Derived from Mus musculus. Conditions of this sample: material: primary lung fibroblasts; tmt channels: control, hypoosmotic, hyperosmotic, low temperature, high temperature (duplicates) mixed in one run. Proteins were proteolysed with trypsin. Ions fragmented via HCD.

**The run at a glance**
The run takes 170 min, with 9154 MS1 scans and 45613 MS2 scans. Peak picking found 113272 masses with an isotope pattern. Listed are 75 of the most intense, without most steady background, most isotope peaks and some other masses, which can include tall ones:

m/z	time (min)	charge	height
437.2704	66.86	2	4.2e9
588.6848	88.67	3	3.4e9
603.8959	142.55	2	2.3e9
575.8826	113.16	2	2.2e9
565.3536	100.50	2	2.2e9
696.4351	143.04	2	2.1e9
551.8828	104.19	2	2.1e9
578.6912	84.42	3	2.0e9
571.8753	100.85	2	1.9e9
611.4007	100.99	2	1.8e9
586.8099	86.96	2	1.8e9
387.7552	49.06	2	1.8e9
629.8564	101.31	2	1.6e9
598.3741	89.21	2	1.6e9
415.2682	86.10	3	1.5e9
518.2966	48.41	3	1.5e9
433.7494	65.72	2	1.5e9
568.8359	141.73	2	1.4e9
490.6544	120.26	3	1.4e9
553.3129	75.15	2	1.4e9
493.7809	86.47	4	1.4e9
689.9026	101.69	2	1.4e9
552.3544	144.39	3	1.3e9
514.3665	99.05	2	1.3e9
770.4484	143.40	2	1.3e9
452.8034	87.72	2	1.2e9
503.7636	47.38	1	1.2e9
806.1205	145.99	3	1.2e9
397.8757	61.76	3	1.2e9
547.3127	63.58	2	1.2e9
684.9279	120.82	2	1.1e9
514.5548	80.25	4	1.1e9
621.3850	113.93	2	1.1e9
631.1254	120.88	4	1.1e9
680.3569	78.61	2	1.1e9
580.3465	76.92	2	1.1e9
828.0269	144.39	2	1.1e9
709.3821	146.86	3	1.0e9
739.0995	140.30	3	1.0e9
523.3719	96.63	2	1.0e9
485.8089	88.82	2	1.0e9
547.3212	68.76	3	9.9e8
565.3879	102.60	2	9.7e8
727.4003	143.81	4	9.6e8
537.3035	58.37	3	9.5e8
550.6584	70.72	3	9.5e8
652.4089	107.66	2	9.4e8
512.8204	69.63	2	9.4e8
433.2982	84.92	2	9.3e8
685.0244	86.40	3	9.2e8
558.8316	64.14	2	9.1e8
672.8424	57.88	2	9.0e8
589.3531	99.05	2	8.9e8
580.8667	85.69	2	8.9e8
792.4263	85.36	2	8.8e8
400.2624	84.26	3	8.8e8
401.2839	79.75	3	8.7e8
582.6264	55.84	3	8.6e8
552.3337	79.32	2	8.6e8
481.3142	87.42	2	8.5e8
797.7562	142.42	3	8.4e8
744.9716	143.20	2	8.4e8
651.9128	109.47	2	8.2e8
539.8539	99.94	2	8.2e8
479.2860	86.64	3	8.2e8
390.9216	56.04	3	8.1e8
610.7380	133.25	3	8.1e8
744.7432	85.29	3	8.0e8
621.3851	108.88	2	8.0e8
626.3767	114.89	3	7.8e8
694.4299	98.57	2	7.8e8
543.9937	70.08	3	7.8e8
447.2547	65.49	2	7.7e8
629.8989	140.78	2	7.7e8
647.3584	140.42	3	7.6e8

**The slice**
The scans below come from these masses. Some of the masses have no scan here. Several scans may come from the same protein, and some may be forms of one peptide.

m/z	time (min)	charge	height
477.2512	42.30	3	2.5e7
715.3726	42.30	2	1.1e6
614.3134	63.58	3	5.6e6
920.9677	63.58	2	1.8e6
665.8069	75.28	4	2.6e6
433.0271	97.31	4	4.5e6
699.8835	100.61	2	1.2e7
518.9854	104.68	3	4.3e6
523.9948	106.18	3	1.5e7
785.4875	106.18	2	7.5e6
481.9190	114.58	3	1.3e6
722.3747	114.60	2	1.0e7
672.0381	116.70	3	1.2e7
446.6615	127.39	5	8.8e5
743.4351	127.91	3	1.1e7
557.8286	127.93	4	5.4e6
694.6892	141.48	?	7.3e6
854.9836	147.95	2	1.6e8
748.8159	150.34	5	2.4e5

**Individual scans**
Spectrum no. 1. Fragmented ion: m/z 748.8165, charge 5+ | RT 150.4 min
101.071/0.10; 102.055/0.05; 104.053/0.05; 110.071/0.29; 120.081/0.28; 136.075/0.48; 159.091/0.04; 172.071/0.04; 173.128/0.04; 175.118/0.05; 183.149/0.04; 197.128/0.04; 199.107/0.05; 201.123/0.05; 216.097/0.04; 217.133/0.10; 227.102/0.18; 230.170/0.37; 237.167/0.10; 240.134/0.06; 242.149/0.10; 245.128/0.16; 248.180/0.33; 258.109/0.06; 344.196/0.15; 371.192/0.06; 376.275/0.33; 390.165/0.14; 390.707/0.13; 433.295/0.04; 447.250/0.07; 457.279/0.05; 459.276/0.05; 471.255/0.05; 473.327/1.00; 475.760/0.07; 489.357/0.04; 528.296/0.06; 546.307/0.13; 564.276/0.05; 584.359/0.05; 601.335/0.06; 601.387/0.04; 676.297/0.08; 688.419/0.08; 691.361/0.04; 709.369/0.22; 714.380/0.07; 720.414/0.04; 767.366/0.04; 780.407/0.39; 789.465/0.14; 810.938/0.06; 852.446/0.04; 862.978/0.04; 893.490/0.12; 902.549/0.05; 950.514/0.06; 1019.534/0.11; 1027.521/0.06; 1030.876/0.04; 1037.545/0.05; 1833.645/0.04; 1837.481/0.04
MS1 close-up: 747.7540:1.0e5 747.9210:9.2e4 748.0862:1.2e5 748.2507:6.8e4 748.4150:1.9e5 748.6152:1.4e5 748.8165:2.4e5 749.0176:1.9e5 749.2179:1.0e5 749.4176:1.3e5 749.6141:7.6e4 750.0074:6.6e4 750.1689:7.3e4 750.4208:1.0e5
Labelled peaks:
376.275 → y1 +K[+229.1629]
473.327 → y2 +P
237.167 → y2²⁺
601.387 → y3 +Q
688.419 → y4 +S
789.465 → y5 +T
902.549 → y6 +I
459.276 → b3 +[+229.1629]-SAA
546.307 → b4 +S
709.369 → b5 +Y
780.407 → b6 +A
893.490 → b7 +L
950.514 → b8 +G
1037.545 → b9 +S
584.359 → y3-NH3
528.296 → b4-H2O
691.361 → b5-H2O
1019.534 → b9-H2O
172.071 → int GN
173.128 → int SI-CO
199.107 → int PE-CO
201.123 → int SI
216.097 → int SQ
217.133 → int PF-CO
227.102 → int PE
242.149 → int LQ
245.128 → int PF
258.109 → int QE
344.196 → int PFV
371.192 → int LQE
390.165 → int PEY
457.279 → int LPFV
714.380 → int PFVLQE
101.071 → imm. Q
102.055 → imm. E
120.081 → imm. F
136.075 → imm. Y
230.170 → cleaved tag
Suggested sequence: [+229.1629]-SAASYALGSISVGNLPEYLPFVLQEITSQPK[+229.1629] picked at isotope +2
ID confidence: probable
Next best: none
Protein: Cullin-associated NEDD8-dissociated protein 1 (Cand1, Q6ZQ38)

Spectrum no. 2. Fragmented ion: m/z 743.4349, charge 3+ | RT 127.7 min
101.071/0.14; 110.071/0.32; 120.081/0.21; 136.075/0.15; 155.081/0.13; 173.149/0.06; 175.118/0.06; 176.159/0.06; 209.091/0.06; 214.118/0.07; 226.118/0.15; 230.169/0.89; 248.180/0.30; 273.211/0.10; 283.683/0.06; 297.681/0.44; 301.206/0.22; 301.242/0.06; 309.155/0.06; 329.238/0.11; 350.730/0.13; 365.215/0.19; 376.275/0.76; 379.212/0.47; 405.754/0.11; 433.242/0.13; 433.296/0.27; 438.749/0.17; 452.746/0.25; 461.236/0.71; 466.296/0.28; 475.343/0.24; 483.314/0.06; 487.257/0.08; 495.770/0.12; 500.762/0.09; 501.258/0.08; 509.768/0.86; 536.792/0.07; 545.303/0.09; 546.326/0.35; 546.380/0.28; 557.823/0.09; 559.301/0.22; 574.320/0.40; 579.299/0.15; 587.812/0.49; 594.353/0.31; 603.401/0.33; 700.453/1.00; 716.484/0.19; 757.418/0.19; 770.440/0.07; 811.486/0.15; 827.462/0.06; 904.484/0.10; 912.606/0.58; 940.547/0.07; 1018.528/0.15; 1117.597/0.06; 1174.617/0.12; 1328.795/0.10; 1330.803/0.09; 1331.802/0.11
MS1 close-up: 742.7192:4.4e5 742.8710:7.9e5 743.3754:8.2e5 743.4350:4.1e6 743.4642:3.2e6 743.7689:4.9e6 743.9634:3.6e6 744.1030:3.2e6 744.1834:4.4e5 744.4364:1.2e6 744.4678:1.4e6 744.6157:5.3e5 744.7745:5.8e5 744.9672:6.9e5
Labelled peaks:
376.275 → y1 +K[+229.1629]
475.343 → y2 +V
546.380 → y3 +A
603.401 → y4 +G
700.453 → y5 +P
350.730 → y5²⁺
329.238 → b1 +[+229.1629]-V
466.296 → b2 +H
594.353 → b3 +Q
297.681 → b3²⁺
757.418 → b4 +Y
379.212 → b4²⁺
904.484 → b5 +F
452.746 → b5²⁺
1018.528 → b6 +N
509.768 → b6²⁺
1117.597 → b7 +V
559.301 → b7²⁺
1174.617 → b8 +G
587.812 → b8²⁺
811.486 → y6-NH3
500.762 → b6-H2O²⁺
501.258 → b6-NH3²⁺
579.299 → b8-NH3²⁺
301.242 → a1
155.081 → int PG
214.118 → int NV
226.118 → int QP
101.071 → imm. Q
110.071 → imm. H
120.081 → imm. F
136.075 → imm. Y
230.169 → cleaved tag
Suggested sequence: [+229.1629]-VHQYFNVGLIQPGAVK[+229.1629]
ID confidence: secure
Next best: none
Protein: Complement C3 (C3, Q2UVX4, Bos taurus), a common contaminant

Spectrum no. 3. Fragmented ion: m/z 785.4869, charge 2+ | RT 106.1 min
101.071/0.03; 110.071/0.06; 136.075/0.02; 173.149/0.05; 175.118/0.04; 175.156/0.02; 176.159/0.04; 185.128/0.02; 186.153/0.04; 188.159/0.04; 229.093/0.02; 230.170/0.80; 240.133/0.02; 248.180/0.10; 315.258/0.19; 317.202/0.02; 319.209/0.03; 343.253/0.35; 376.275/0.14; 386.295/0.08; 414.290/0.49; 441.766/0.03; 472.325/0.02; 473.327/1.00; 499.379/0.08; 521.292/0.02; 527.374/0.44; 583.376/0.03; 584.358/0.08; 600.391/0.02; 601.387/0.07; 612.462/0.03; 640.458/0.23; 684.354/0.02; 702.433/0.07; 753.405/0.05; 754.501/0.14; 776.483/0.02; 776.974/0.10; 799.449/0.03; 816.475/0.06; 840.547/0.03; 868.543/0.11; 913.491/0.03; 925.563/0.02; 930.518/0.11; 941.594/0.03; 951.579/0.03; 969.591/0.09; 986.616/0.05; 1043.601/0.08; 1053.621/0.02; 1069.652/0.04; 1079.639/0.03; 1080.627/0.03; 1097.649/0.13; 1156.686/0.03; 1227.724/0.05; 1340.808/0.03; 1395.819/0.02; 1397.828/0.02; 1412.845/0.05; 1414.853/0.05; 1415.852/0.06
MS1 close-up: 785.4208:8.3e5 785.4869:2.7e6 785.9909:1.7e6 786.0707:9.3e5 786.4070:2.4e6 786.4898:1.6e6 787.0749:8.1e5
Labelled peaks:
376.275 → y1 +K[+229.1629]
473.327 → y2 +P
601.387 → y3 +Q
702.433 → y4 +T
816.475 → y5 +N
930.518 → y6 +N
1043.601 → y7 +L
1156.686 → y8 +L
1227.724 → y9 +A
343.253 → b1 +[+229.1629]-L
414.290 → b2 +A
527.374 → b3 +L
640.458 → b4 +L
754.501 → b5 +N
868.543 → b6 +N
969.591 → b7 +T
1097.649 → b8 +Q
583.376 → y3-H2O
584.358 → y3-NH3
799.449 → y5-NH3
913.491 → y6-NH3
951.579 → b7-H2O
1079.639 → b8-H2O
1080.627 → b8-NH3
315.258 → a1
386.295 → a2
499.379 → a3
612.462 → a4
840.547 → a6
941.594 → a7
1069.652 → a8
776.483 → precursor-H2O²⁺
776.974 → precursor-NH3²⁺
185.128 → int AL
229.093 → int NN
101.071 → imm. Q
230.170 → cleaved tag
Suggested sequence: [+229.1629]-LALLNNTQPK[+229.1629]
ID confidence: secure
Next best: none
Protein: Superkiller complex protein 3 (Skic3, F8VPK0)

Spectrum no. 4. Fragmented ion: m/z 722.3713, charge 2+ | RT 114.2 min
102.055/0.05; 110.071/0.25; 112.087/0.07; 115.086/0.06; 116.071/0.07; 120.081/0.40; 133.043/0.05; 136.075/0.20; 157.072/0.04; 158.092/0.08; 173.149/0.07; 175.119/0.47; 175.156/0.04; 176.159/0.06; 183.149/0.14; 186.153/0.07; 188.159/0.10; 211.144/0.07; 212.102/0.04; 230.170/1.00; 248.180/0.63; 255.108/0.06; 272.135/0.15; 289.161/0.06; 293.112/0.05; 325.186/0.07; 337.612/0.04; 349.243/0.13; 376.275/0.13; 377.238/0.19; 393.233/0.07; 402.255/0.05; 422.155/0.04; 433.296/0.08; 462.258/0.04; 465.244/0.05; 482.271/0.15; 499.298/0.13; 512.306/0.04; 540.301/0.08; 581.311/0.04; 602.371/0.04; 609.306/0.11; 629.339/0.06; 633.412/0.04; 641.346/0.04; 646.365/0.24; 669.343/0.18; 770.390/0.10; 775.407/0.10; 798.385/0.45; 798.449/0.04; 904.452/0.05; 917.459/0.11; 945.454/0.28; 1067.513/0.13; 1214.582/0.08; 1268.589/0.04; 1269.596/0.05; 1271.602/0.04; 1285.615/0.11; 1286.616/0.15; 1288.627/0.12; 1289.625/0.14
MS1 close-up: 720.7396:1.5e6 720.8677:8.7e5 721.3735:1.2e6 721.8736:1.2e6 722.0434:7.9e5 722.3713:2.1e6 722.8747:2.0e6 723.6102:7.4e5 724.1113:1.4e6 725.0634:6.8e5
Labelled peaks:
175.119 → y1 +R
289.161 → y2 +N
499.298 → y4 +PI
646.365 → y5 +F
775.407 → y6 +E
904.452 → y7 +E
1067.513 → y8 +Y
377.238 → b1 +[+229.1629]-F
540.301 → b2 +Y
669.343 → b3 +E
798.385 → b4 +E
945.454 → b5 +F
158.092 → y1-NH3
272.135 → y2-NH3
482.271 → y4-NH3
629.339 → y5-NH3
349.243 → a1
512.306 → a2
641.346 → a3
770.390 → a4
917.459 → a5
183.149 → int PI-CO
211.144 → int PI
293.112 → int YE
325.186 → int PIN
422.155 → int YEE
102.055 → imm. E
112.087 → imm. R-NH3
120.081 → imm. F
136.075 → imm. Y
230.170 → cleaved tag
Suggested sequence: [+229.1629]-FYEEFPINR
ID confidence: probable
Next best: none
Protein: N-acetylgalactosamine-6-sulfatase (Galns, Q571E4)

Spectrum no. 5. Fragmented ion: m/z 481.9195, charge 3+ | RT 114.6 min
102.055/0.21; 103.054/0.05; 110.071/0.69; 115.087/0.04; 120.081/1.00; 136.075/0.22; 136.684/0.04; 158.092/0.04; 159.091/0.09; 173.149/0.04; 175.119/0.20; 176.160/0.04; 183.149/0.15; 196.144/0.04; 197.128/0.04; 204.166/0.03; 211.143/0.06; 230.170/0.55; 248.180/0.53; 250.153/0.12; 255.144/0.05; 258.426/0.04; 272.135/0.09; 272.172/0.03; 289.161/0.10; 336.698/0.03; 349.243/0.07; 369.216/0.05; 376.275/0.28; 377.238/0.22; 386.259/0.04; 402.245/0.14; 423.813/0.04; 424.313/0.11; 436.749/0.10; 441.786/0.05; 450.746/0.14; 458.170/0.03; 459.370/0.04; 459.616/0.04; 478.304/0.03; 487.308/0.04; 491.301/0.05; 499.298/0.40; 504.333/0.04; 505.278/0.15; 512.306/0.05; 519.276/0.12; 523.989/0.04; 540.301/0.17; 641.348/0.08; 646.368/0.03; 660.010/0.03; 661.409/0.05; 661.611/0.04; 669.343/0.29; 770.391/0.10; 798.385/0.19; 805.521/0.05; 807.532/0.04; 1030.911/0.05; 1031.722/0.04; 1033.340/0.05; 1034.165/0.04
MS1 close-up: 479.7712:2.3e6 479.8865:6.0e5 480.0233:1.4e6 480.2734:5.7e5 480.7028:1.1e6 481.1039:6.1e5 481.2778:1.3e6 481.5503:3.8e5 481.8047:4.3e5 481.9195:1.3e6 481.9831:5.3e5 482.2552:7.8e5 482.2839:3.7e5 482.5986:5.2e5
The same neutral mass as scan 4, in a different charge state and at about the same time. Recurring here: scan 4's b1, b2, b3, b4, y1, y2, y4 and y5.
Labelled peaks:
175.119 → y1 +R
289.161 → y2 +N
402.245 → y3 +I
499.298 → y4 +P
250.153 → y4²⁺
646.368 → y5 +F
377.238 → b1 +[+229.1629]-F
540.301 → b2 +Y
669.343 → b3 +E
798.385 → b4 +E
158.092 → y1-NH3
272.135 → y2-NH3
349.243 → a1
512.306 → a2
641.348 → a3
770.391 → a4
183.149 → int PI-CO
211.143 → int PI
102.055 → imm. E
120.081 → imm. F
136.075 → imm. Y
230.170 → cleaved tag
Suggested sequence: [+229.1629]-FYEEFPINR
ID confidence: secure
Next best: none
Protein: N-acetylgalactosamine-6-sulfatase (Galns, Q571E4)

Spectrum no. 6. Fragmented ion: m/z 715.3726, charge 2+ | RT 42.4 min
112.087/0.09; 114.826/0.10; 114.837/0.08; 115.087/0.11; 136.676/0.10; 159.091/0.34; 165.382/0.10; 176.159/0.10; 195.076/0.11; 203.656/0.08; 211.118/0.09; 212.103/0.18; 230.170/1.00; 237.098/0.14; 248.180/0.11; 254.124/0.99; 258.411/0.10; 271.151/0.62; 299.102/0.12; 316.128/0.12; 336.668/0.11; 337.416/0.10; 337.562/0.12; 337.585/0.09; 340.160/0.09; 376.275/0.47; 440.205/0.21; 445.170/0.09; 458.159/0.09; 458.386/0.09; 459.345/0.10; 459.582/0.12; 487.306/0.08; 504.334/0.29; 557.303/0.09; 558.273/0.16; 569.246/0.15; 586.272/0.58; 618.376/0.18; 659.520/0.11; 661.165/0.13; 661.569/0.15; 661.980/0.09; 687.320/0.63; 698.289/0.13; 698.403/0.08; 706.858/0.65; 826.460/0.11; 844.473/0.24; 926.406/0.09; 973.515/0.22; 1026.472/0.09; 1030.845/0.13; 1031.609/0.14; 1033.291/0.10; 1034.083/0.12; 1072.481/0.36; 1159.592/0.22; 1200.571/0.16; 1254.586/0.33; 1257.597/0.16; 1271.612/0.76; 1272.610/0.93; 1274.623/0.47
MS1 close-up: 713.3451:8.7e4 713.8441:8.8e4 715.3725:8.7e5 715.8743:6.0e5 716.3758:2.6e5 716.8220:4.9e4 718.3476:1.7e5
Labelled peaks:
376.275 → y1 +K[+229.1629]
504.334 → y2 +Q
618.376 → y3 +N
844.473 → y5 +EP
973.515 → y6 +E
1159.592 → y7 +W
271.151 → b2 +NR
586.272 → b4 +WE
926.406 → b7 +EPN
487.306 → y2-NH3
698.403 → y4-NH3
826.460 → y5-H2O
254.124 → b2-NH3
440.205 → b3-NH3
569.246 → b4-NH3
698.289 → b5-NH3
706.858 → precursor-NH3²⁺
340.160 → int PNQ
445.170 → int WEE
112.087 → imm. R-NH3
159.091 → imm. W
230.170 → cleaved tag
Suggested sequence: NRWEEPNQK[+229.1629]
ID confidence: secure
Next best: none
Protein: Complement C3 (C3, Q2UVX4, Bos taurus), a common contaminant

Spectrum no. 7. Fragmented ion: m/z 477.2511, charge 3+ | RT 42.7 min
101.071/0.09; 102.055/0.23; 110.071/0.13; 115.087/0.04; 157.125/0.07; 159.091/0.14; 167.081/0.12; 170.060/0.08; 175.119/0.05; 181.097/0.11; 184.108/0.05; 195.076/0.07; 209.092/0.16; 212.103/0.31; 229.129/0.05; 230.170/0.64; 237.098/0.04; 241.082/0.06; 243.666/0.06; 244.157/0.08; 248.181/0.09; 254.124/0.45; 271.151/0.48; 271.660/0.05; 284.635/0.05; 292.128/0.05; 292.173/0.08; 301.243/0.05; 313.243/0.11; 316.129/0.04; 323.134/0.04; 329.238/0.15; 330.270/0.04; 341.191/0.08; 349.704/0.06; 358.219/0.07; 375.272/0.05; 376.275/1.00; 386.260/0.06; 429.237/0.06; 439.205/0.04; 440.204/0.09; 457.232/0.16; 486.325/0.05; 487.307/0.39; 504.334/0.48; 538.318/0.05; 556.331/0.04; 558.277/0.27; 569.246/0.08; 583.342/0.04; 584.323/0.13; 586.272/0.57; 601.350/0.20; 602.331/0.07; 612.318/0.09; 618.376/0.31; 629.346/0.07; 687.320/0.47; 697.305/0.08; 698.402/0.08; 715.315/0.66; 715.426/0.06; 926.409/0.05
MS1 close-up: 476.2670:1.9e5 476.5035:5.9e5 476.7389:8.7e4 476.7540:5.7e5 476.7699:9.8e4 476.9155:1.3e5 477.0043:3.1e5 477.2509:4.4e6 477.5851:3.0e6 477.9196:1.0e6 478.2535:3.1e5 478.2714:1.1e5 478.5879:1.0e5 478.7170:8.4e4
The same neutral mass as scan 6, in a different charge state and at about the same time. The peaks in common include scan 6's b2, b4, b7, y1, y2 and y3.
Labelled peaks:
376.275 → y1 +K[+229.1629]
504.334 → y2 +Q
618.376 → y3 +N
715.426 → y4 +P
358.219 → y4²⁺
271.151 → b2 +NR
457.232 → b3 +W
586.272 → b4 +E
715.315 → b5 +E
926.409 → b7 +PN
486.325 → y2-H2O
487.307 → y2-NH3
244.157 → y2-NH3²⁺
601.350 → y3-NH3
698.402 → y4-NH3
349.704 → y4-NH3²⁺
254.124 → b2-NH3
440.204 → b3-NH3
569.246 → b4-NH3
284.635 → b4-H2O²⁺
697.305 → b5-H2O
429.237 → a3
558.277 → a4
687.320 → a5
184.108 → int PN-CO
212.103 → int PN
316.129 → int WE
101.071 → imm. Q
102.055 → imm. E
159.091 → imm. W
230.170 → cleaved tag
Suggested sequence: NRWEEPNQK[+229.1629]
ID confidence: secure
Next best: none
Protein: Complement C3 (C3, Q2UVX4, Bos taurus), a common contaminant

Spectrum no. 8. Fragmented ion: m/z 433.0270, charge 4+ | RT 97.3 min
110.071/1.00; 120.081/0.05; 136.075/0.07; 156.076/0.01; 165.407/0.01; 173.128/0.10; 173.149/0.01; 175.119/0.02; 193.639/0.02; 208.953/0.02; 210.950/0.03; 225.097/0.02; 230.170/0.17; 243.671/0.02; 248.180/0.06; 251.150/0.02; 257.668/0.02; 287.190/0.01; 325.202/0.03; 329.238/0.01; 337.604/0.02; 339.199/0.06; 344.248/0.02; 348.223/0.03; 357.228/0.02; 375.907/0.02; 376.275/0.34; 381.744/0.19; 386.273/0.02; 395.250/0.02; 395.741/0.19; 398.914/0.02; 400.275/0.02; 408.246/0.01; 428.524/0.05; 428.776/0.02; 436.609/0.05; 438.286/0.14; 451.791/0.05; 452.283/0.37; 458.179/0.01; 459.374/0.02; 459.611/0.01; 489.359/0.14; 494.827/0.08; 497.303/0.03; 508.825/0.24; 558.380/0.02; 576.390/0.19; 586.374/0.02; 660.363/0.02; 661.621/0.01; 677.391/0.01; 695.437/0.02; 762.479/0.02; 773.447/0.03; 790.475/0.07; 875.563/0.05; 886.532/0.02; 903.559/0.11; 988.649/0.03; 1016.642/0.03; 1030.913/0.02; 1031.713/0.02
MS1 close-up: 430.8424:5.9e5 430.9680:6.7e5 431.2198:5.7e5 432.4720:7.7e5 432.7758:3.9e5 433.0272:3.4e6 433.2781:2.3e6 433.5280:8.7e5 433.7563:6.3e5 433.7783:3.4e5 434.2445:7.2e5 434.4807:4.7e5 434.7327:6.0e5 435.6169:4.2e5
Labelled peaks:
376.275 → y1 +K[+229.1629]
489.359 → y2 +L
576.390 → y3 +S
357.228 → y4²⁺ +H
386.273 → b1 +[+229.1629]-R
193.639 → b1²⁺
257.668 → b2²⁺ +Q
677.391 → b3 +Y
339.199 → b3²⁺
790.475 → b4 +L
395.741 → b4²⁺
903.559 → b5 +L
452.283 → b5²⁺
1016.642 → b6 +L
508.825 → b6²⁺
558.380 → y3-H2O
695.437 → y4-H2O
348.223 → y4-H2O²⁺
497.303 → b2-NH3
660.363 → b3-NH3
773.447 → b4-NH3
886.532 → b5-NH3
762.479 → a4
875.563 → a5
988.649 → a6
428.524 → precursor-H2O⁴⁺
225.097 → int HS
251.150 → int LH
110.071 → imm. H
136.075 → imm. Y
230.170 → cleaved tag
428.776 → precursor-H2O⁴⁺ M+1
Suggested sequence: [+229.1629]-RQYLLLHSLK[+229.1629]
ID confidence: secure
Next best: none
Protein: Cullin-associated NEDD8-dissociated protein 1 (Cand1, Q6ZQ38)

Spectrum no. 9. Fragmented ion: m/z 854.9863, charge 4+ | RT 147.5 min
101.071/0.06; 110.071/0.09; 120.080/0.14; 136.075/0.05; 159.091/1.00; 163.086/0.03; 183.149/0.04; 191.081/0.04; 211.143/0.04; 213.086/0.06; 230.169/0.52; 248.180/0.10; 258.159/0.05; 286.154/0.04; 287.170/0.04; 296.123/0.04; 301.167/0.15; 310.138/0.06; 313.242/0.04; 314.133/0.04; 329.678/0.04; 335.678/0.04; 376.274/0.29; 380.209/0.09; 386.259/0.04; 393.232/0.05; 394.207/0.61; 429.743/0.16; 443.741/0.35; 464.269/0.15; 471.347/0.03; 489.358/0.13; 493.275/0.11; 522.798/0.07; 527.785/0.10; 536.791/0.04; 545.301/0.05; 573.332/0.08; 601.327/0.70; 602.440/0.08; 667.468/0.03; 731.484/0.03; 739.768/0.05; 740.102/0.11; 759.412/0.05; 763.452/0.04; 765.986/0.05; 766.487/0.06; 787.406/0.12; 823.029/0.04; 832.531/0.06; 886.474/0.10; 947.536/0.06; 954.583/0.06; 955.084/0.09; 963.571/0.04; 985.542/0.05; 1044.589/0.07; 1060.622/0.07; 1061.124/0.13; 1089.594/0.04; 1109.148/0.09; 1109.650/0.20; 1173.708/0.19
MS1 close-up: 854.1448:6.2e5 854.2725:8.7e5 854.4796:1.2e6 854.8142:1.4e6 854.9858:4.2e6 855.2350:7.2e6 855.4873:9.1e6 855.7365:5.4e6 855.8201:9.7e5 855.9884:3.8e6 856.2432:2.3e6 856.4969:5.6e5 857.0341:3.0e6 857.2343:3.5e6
Labelled peaks:
376.274 → y1 +K[+229.1629]
489.358 → y2 +L
602.440 → y3 +L
731.484 → y4 +E
832.531 → y5 +T
963.571 → y6 +M
1173.708 → y8 +PL
765.986 → y9²⁺ +K[+229.1629]
954.583 → y12²⁺ +TYL
1060.622 → y14²⁺ +PD
1109.148 → y15²⁺ +P
739.768 → y15³⁺
393.232 → b1 +[+229.1629]-Y
464.269 → b2 +A
601.327 → b3 +H
301.167 → b3²⁺
787.406 → b4 +W
394.207 → b4²⁺
886.474 → b5 +V
443.741 → b5²⁺
985.542 → b6 +V
493.275 → b6²⁺
536.791 → b7²⁺ +S
471.347 → y2-H2O
527.785 → b7-H2O²⁺
573.332 → a3
759.412 → a4
183.149 → int PL-CO
211.143 → int PL
213.086 → int PD
258.159 → int WV-CO
286.154 → int WV
296.123 → int PDT-H2O
310.138 → int PPD
314.133 → int PDT
947.536 → int PDTYLK[+229.1629]
101.071 → imm. Q
110.071 → imm. H
136.075 → imm. Y
159.091 → imm. W
230.169 → cleaved tag
740.102 → y15³⁺ M+1
766.487 → y9²⁺ M+1
955.084 → y12²⁺ M+1
1061.124 → y14²⁺ M+1
1109.650 → y15²⁺ M+1
Suggested sequence: [+229.1629]-YAHWVVSQPPDTYLK[+229.1629]PLMTELLK[+229.1629]
ID confidence: secure
Next best: none
Protein: Transportin-1 (Tnpo1, Q8BFY9)

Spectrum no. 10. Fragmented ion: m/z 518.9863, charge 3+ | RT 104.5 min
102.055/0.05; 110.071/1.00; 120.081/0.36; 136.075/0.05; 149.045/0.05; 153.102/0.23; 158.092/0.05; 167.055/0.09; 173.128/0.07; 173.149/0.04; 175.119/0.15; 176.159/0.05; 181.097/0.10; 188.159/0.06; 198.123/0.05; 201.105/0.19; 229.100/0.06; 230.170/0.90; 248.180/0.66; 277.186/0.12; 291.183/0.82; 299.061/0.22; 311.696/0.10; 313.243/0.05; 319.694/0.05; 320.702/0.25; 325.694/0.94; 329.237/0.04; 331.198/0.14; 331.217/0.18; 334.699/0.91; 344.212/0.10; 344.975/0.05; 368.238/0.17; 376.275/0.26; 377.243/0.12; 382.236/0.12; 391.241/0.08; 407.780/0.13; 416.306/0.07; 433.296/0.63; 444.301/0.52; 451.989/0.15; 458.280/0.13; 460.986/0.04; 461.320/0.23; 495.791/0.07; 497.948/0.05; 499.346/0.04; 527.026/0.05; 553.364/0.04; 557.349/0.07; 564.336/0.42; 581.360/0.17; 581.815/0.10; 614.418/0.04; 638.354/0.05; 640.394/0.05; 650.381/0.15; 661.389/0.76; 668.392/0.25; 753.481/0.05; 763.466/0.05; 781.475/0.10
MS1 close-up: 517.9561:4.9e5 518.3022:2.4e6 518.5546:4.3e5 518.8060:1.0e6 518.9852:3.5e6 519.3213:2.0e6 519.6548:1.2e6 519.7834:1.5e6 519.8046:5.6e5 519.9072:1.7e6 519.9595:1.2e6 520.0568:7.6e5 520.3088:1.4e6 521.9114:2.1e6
Labelled peaks:
376.275 → y1 +K[+229.1629]
433.296 → y2 +G
564.336 → y3 +M
661.389 → y4 +P
331.198 → y4²⁺
331.217 → b1 +[+229.1629]-T
444.301 → b2 +I
581.360 → b3 +H
291.183 → b3²⁺
668.392 → b4 +S
334.699 → b4²⁺
781.475 → b5 +L
391.241 → b5²⁺
650.381 → b4-H2O
325.694 → b4-H2O²⁺
763.466 → b5-H2O
382.236 → b5-H2O²⁺
416.306 → a2
553.364 → a3
640.394 → a4
753.481 → a5
201.105 → int PM-CO
229.100 → int PM
110.071 → imm. H
230.170 → cleaved tag
Suggested sequence: [+229.1629]-TIHSLIPMGK[+229.1629]
ID confidence: secure
Next best: none
Protein: Lipopolysaccharide-responsive and beige-like anchor protein (Lrba, Q9ESE1)

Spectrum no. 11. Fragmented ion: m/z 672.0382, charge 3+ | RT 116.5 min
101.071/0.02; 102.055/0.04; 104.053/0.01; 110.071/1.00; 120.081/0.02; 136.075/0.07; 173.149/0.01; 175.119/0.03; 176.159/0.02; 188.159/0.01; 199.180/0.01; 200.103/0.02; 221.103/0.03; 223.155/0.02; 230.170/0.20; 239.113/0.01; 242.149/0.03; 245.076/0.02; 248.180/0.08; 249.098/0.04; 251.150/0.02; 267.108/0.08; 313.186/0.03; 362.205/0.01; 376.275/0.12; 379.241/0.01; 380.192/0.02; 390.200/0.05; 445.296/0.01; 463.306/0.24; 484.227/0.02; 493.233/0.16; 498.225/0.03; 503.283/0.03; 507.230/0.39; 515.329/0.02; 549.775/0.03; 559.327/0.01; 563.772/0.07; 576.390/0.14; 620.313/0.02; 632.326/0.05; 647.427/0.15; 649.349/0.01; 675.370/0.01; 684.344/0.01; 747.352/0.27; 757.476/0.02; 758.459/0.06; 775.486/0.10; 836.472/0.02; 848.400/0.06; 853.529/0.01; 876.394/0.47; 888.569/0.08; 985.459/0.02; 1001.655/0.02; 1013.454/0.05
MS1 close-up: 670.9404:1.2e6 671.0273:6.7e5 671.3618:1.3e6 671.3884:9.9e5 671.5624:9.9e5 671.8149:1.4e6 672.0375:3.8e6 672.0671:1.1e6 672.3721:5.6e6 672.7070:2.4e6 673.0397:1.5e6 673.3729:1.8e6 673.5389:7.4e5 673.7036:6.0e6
Labelled peaks:
376.275 → y1 +K[+229.1629]
463.306 → y2 +S
576.390 → y3 +I
647.427 → y4 +A
775.486 → y5 +Q
888.569 → y6 +L
1001.655 → y7 +L
390.200 → b1 +[+229.1629]-C[+57.0215]
503.283 → b2 +L
632.326 → b3 +E
747.352 → b4 +D
876.394 → b5 +E
1013.454 → b6 +H
507.230 → b6²⁺
563.772 → b7²⁺ +L
620.313 → b8²⁺ +L
684.344 → b9²⁺ +Q
445.296 → y2-H2O
223.155 → y2-H2O²⁺
757.476 → y5-H2O
758.459 → y5-NH3
379.241 → y5-H2O²⁺
498.225 → b6-H2O²⁺
362.205 → a1
848.400 → a5
985.459 → a6
200.103 → int QA
239.113 → int EH-CO
242.149 → int LQ
245.076 → int ED
249.098 → int EH-H2O
251.150 → int HL
267.108 → int EH
313.186 → int LQA
380.192 → int EHL
101.071 → imm. Q
102.055 → imm. E
110.071 → imm. H
230.170 → cleaved tag
Suggested sequence: [+229.1629]-C[+57.0215]LEDEHLLQAISK[+229.1629]
ID confidence: secure
Next best: none
Protein: Phosphatidylinositol-3,5-bisphosphate 3-phosphatase MTMR6 (Mtmr6, Q8VE11)

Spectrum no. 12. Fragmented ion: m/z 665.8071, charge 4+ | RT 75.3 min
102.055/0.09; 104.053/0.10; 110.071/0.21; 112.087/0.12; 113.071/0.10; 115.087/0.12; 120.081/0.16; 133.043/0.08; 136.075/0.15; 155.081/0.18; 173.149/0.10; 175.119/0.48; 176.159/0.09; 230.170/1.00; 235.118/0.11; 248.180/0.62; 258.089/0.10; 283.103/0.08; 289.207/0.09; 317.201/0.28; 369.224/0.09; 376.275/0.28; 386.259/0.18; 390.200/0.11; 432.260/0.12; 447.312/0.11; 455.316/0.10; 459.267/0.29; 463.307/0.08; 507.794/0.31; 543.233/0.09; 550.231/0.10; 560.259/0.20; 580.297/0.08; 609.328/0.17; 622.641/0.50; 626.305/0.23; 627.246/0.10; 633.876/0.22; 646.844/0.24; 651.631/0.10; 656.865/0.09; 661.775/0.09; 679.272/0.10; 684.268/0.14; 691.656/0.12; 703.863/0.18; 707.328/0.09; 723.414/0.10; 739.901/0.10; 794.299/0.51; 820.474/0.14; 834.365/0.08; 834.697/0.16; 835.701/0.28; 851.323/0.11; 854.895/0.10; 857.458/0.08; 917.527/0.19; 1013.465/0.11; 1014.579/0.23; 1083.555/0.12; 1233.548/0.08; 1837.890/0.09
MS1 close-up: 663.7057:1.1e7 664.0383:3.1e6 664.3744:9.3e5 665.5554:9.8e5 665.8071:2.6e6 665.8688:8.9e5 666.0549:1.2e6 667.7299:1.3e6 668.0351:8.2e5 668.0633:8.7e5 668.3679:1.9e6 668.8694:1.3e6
Labelled peaks:
175.119 → y1 +R
560.259 → y4 +PC[+57.0215]Q
707.328 → y5 +F
646.844 → y8²⁺ +PMK[+229.1629]
703.863 → y9²⁺ +N
622.641 → y13³⁺
390.200 → b1 +[+229.1629]-C[+57.0215]
550.231 → b2 +C[+57.0215]
679.272 → b3 +E
794.299 → b4 +D
851.323 → b5 +G
627.246 → b8²⁺ +MRD
684.268 → b9²⁺ +N
651.631 → b12³⁺ +PMK[+229.1629]
543.233 → y4-NH3
102.055 → imm. E
104.053 → imm. M
112.087 → imm. R-NH3
120.081 → imm. F
133.043 → imm. C(cam)
230.170 → cleaved tag
Suggested sequence: [+229.1629]-C[+57.0215]C[+57.0215]EDGMRDNPMK[+229.1629]FPC[+57.0215]QR picked at isotope +1
ID confidence: secure
Next best: none
Protein: Complement C3 (C3, Q2UVX4, Bos taurus), a common contaminant

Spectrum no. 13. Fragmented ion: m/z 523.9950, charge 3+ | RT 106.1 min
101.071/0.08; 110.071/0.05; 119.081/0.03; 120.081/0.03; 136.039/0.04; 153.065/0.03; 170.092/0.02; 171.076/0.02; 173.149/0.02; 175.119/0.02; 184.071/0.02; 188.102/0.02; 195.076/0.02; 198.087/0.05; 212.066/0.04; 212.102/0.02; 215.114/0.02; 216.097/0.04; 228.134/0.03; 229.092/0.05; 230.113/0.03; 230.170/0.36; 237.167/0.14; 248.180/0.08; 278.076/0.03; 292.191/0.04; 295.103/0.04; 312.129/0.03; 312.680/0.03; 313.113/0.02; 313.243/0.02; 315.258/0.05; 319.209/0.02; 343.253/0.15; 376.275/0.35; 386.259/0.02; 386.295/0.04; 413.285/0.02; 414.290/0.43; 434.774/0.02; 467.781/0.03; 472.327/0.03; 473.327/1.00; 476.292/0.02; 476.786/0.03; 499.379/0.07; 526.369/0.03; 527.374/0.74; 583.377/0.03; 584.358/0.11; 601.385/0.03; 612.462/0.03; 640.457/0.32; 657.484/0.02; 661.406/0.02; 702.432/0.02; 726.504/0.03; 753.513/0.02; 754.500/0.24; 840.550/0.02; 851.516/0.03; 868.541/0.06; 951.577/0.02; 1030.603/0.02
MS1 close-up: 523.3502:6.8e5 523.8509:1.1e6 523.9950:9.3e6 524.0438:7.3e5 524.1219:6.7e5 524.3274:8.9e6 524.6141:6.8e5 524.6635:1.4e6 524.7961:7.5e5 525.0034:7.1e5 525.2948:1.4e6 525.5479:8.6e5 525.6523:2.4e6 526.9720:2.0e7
Same neutral mass as scan 3, in a different charge state and at about the same time. Shared peaks include scan 3's b3, b4, b5, b6, y1, y2, y3 and y4.
Labelled peaks:
376.275 → y1 +K[+229.1629]
473.327 → y2 +P
237.167 → y2²⁺
601.385 → y3 +Q
702.432 → y4 +T
343.253 → b1 +[+229.1629]-L
414.290 → b2 +A
527.374 → b3 +L
640.457 → b4 +L
754.500 → b5 +N
868.541 → b6 +N
583.377 → y3-H2O
584.358 → y3-NH3
851.516 → b6-NH3
951.577 → b7-H2O
315.258 → a1
386.295 → a2
499.379 → a3
612.462 → a4
726.504 → a5
840.550 → a6
188.102 → int NT-CO
198.087 → int NT-H2O
212.102 → int TQ-H2O
216.097 → int NT
228.134 → int LN
229.092 → int NN
230.113 → int TQ
101.071 → imm. Q
230.170 → cleaved tag
Suggested sequence: [+229.1629]-LALLNNTQPK[+229.1629]
ID confidence: secure
Next best: none
Protein: Superkiller complex protein 3 (Skic3, F8VPK0)

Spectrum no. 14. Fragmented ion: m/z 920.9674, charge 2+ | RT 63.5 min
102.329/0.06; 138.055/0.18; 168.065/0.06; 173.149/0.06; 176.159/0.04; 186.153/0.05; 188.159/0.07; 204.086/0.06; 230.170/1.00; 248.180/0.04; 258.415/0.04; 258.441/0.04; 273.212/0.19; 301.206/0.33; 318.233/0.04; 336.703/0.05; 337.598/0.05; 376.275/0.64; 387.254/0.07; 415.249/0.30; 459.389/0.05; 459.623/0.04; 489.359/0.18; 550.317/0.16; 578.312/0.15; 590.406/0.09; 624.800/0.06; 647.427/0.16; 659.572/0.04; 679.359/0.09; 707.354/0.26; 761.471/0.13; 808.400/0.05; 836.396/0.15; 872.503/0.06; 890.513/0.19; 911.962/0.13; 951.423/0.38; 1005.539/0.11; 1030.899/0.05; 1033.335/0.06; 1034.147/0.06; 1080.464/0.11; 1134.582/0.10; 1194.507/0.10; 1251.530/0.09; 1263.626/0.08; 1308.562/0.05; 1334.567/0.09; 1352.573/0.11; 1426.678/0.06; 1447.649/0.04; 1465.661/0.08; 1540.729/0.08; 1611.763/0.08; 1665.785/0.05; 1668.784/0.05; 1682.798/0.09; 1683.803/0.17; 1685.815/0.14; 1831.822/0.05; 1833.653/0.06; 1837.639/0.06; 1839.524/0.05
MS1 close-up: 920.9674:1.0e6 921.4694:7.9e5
Labelled peaks:
376.275 → y1 +K[+229.1629]
489.359 → y2 +I
590.406 → y3 +T
647.427 → y4 +G
761.471 → y5 +N
890.513 → y6 +E
1005.539 → y7 +D
1134.582 → y8 +E
1263.626 → y9 +E
1426.678 → y10 +Y
1540.729 → y11 +N
301.206 → b1 +[+229.1629]-A
415.249 → b2 +N
578.312 → b3 +Y
707.354 → b4 +E
836.396 → b5 +E
951.423 → b6 +D
1080.464 → b7 +E
1194.507 → b8 +N
1251.530 → b9 +G
1352.573 → b10 +T
1465.661 → b11 +I
872.503 → y6-H2O
1334.567 → b10-H2O
1447.649 → b11-H2O
273.212 → a1
387.254 → a2
550.317 → a3
679.359 → a4
808.400 → a5
911.962 → precursor-H2O²⁺
230.170 → cleaved tag
Suggested sequence: [+229.1629]-ANYEEDENGTIK[+229.1629]
ID confidence: secure
Next best: none
Protein: M-phase phosphoprotein 6 (Mphosph6, Q9D1Q1)

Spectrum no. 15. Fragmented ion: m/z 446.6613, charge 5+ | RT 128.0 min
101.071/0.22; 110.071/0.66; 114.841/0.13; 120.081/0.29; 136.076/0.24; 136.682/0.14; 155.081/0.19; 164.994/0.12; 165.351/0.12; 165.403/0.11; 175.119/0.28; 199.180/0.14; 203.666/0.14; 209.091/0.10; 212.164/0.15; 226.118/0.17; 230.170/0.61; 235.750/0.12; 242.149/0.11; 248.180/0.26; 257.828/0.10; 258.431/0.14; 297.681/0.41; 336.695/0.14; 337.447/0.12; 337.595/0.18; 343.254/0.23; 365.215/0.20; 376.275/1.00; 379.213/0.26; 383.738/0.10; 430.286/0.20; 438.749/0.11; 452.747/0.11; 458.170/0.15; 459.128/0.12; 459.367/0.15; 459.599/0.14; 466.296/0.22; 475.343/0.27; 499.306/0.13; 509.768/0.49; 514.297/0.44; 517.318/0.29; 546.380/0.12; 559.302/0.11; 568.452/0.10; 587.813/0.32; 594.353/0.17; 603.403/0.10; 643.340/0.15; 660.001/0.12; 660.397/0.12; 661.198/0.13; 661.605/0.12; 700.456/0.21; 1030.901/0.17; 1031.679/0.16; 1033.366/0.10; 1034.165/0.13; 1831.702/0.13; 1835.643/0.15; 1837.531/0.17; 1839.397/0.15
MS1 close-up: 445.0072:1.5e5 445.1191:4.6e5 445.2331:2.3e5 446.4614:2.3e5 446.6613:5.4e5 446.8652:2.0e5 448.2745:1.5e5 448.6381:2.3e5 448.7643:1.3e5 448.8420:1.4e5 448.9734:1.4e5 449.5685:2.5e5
Relative to scan 2, the neutral mass is about 0.99 Da heavier. The peaks in common include that scan's b6²⁺, b7²⁺, b8²⁺, y1, y2, y3, y4 and y5.
Labelled peaks:
376.275 → y1 +K[+229.1629]
475.343 → y2 +V
546.380 → y3 +A
603.403 → y4 +G
700.456 → y5 +P
466.296 → b2 +[+229.1629]-VH
594.353 → b3 +Q
297.681 → b3²⁺
379.213 → b4²⁺ +Y
452.747 → b5²⁺ +F
509.768 → b6²⁺ +N
559.302 → b7²⁺ +V
587.813 → b8²⁺ +G
226.118 → int PGA
101.071 → imm. Q
110.071 → imm. H
120.081 → imm. F
136.076 → imm. Y
230.170 → cleaved tag
Suggested sequence: [+229.1629]-VHQYFNVGLIQ[+0.9840]PGAVK[+229.1629]
ID confidence: favoured
Next best: [+229.1629]-VHQYFNVGLIQPGAVK[+229.1629] picked at isotope +1 [outside chance]
A deamidated peptide is hard to tell from a heavier isotope of the unmodified one.
Protein: Complement C3 (C3, Q2UVX4, Bos taurus), a common contaminant

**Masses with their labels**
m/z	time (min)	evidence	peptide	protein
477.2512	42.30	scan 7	NRWEEPNQK[+229.1629]	C3 of Bos taurus, a contaminant
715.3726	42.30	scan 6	NRWEEPNQK[+229.1629]	C3 of Bos taurus, a contaminant
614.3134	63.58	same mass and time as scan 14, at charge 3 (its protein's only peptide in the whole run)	[+229.1629]-ANYEEDENGTIK[+229.1629]	Mphosph6 (rests on one peptide)
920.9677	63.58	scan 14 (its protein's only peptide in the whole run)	[+229.1629]-ANYEEDENGTIK[+229.1629]	Mphosph6 (rests on one peptide)
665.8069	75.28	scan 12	[+229.1629]-C[+57.0215]C[+57.0215]EDGMRDNPMK[+229.1629]FPC[+57.0215]QR picked at isotope +1	C3 of Bos taurus, a contaminant
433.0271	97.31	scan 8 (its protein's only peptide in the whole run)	[+229.1629]-RQYLLLHSLK[+229.1629]	Cand1 (rests on one peptide)
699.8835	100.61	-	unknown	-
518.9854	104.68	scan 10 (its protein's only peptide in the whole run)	[+229.1629]-TIHSLIPMGK[+229.1629]	Lrba (rests on one peptide)
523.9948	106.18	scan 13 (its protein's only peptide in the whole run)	[+229.1629]-LALLNNTQPK[+229.1629]	Skic3 (rests on one peptide)
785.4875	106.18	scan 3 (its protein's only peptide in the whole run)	[+229.1629]-LALLNNTQPK[+229.1629]	Skic3 (rests on one peptide)
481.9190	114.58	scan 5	[+229.1629]-FYEEFPINR	Galns
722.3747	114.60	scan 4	[+229.1629]-FYEEFPINR	Galns
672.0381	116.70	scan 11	[+229.1629]-C[+57.0215]LEDEHLLQAISK[+229.1629]	Mtmr6
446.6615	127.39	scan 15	[+229.1629]-VHQYFNVGLIQ[+0.9840]PGAVK[+229.1629] (uncertain)	C3 of Bos taurus, a contaminant
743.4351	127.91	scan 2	[+229.1629]-VHQYFNVGLIQPGAVK[+229.1629]	C3 of Bos taurus, a contaminant
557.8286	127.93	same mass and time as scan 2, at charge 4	[+229.1629]-VHQYFNVGLIQPGAVK[+229.1629]	C3 of Bos taurus, a contaminant
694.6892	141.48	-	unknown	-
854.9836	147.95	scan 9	[+229.1629]-YAHWVVSQPPDTYLK[+229.1629]PLMTELLK[+229.1629]	Tnpo1
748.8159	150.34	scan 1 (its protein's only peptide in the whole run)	[+229.1629]-SAASYALGSISVGNLPEYLPFVLQEITSQPK[+229.1629] picked at isotope +2	Cand1 (rests on one peptide)

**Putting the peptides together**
- Scans 1 and 8: 2 peptides of Cullin-associated NEDD8-dissociated protein 1 (Cand1, Q6ZQ38). These scans cover residues 874-914 of its 1230 residues.
- Scans 2, 6, 7, 12 and 15: 3 peptides of Complement C3 (C3, Q2UVX4, Bos taurus), a common contaminant. These scans cover residues 691-707, 1217-1225 and 1461-1476 of its 1661 residues.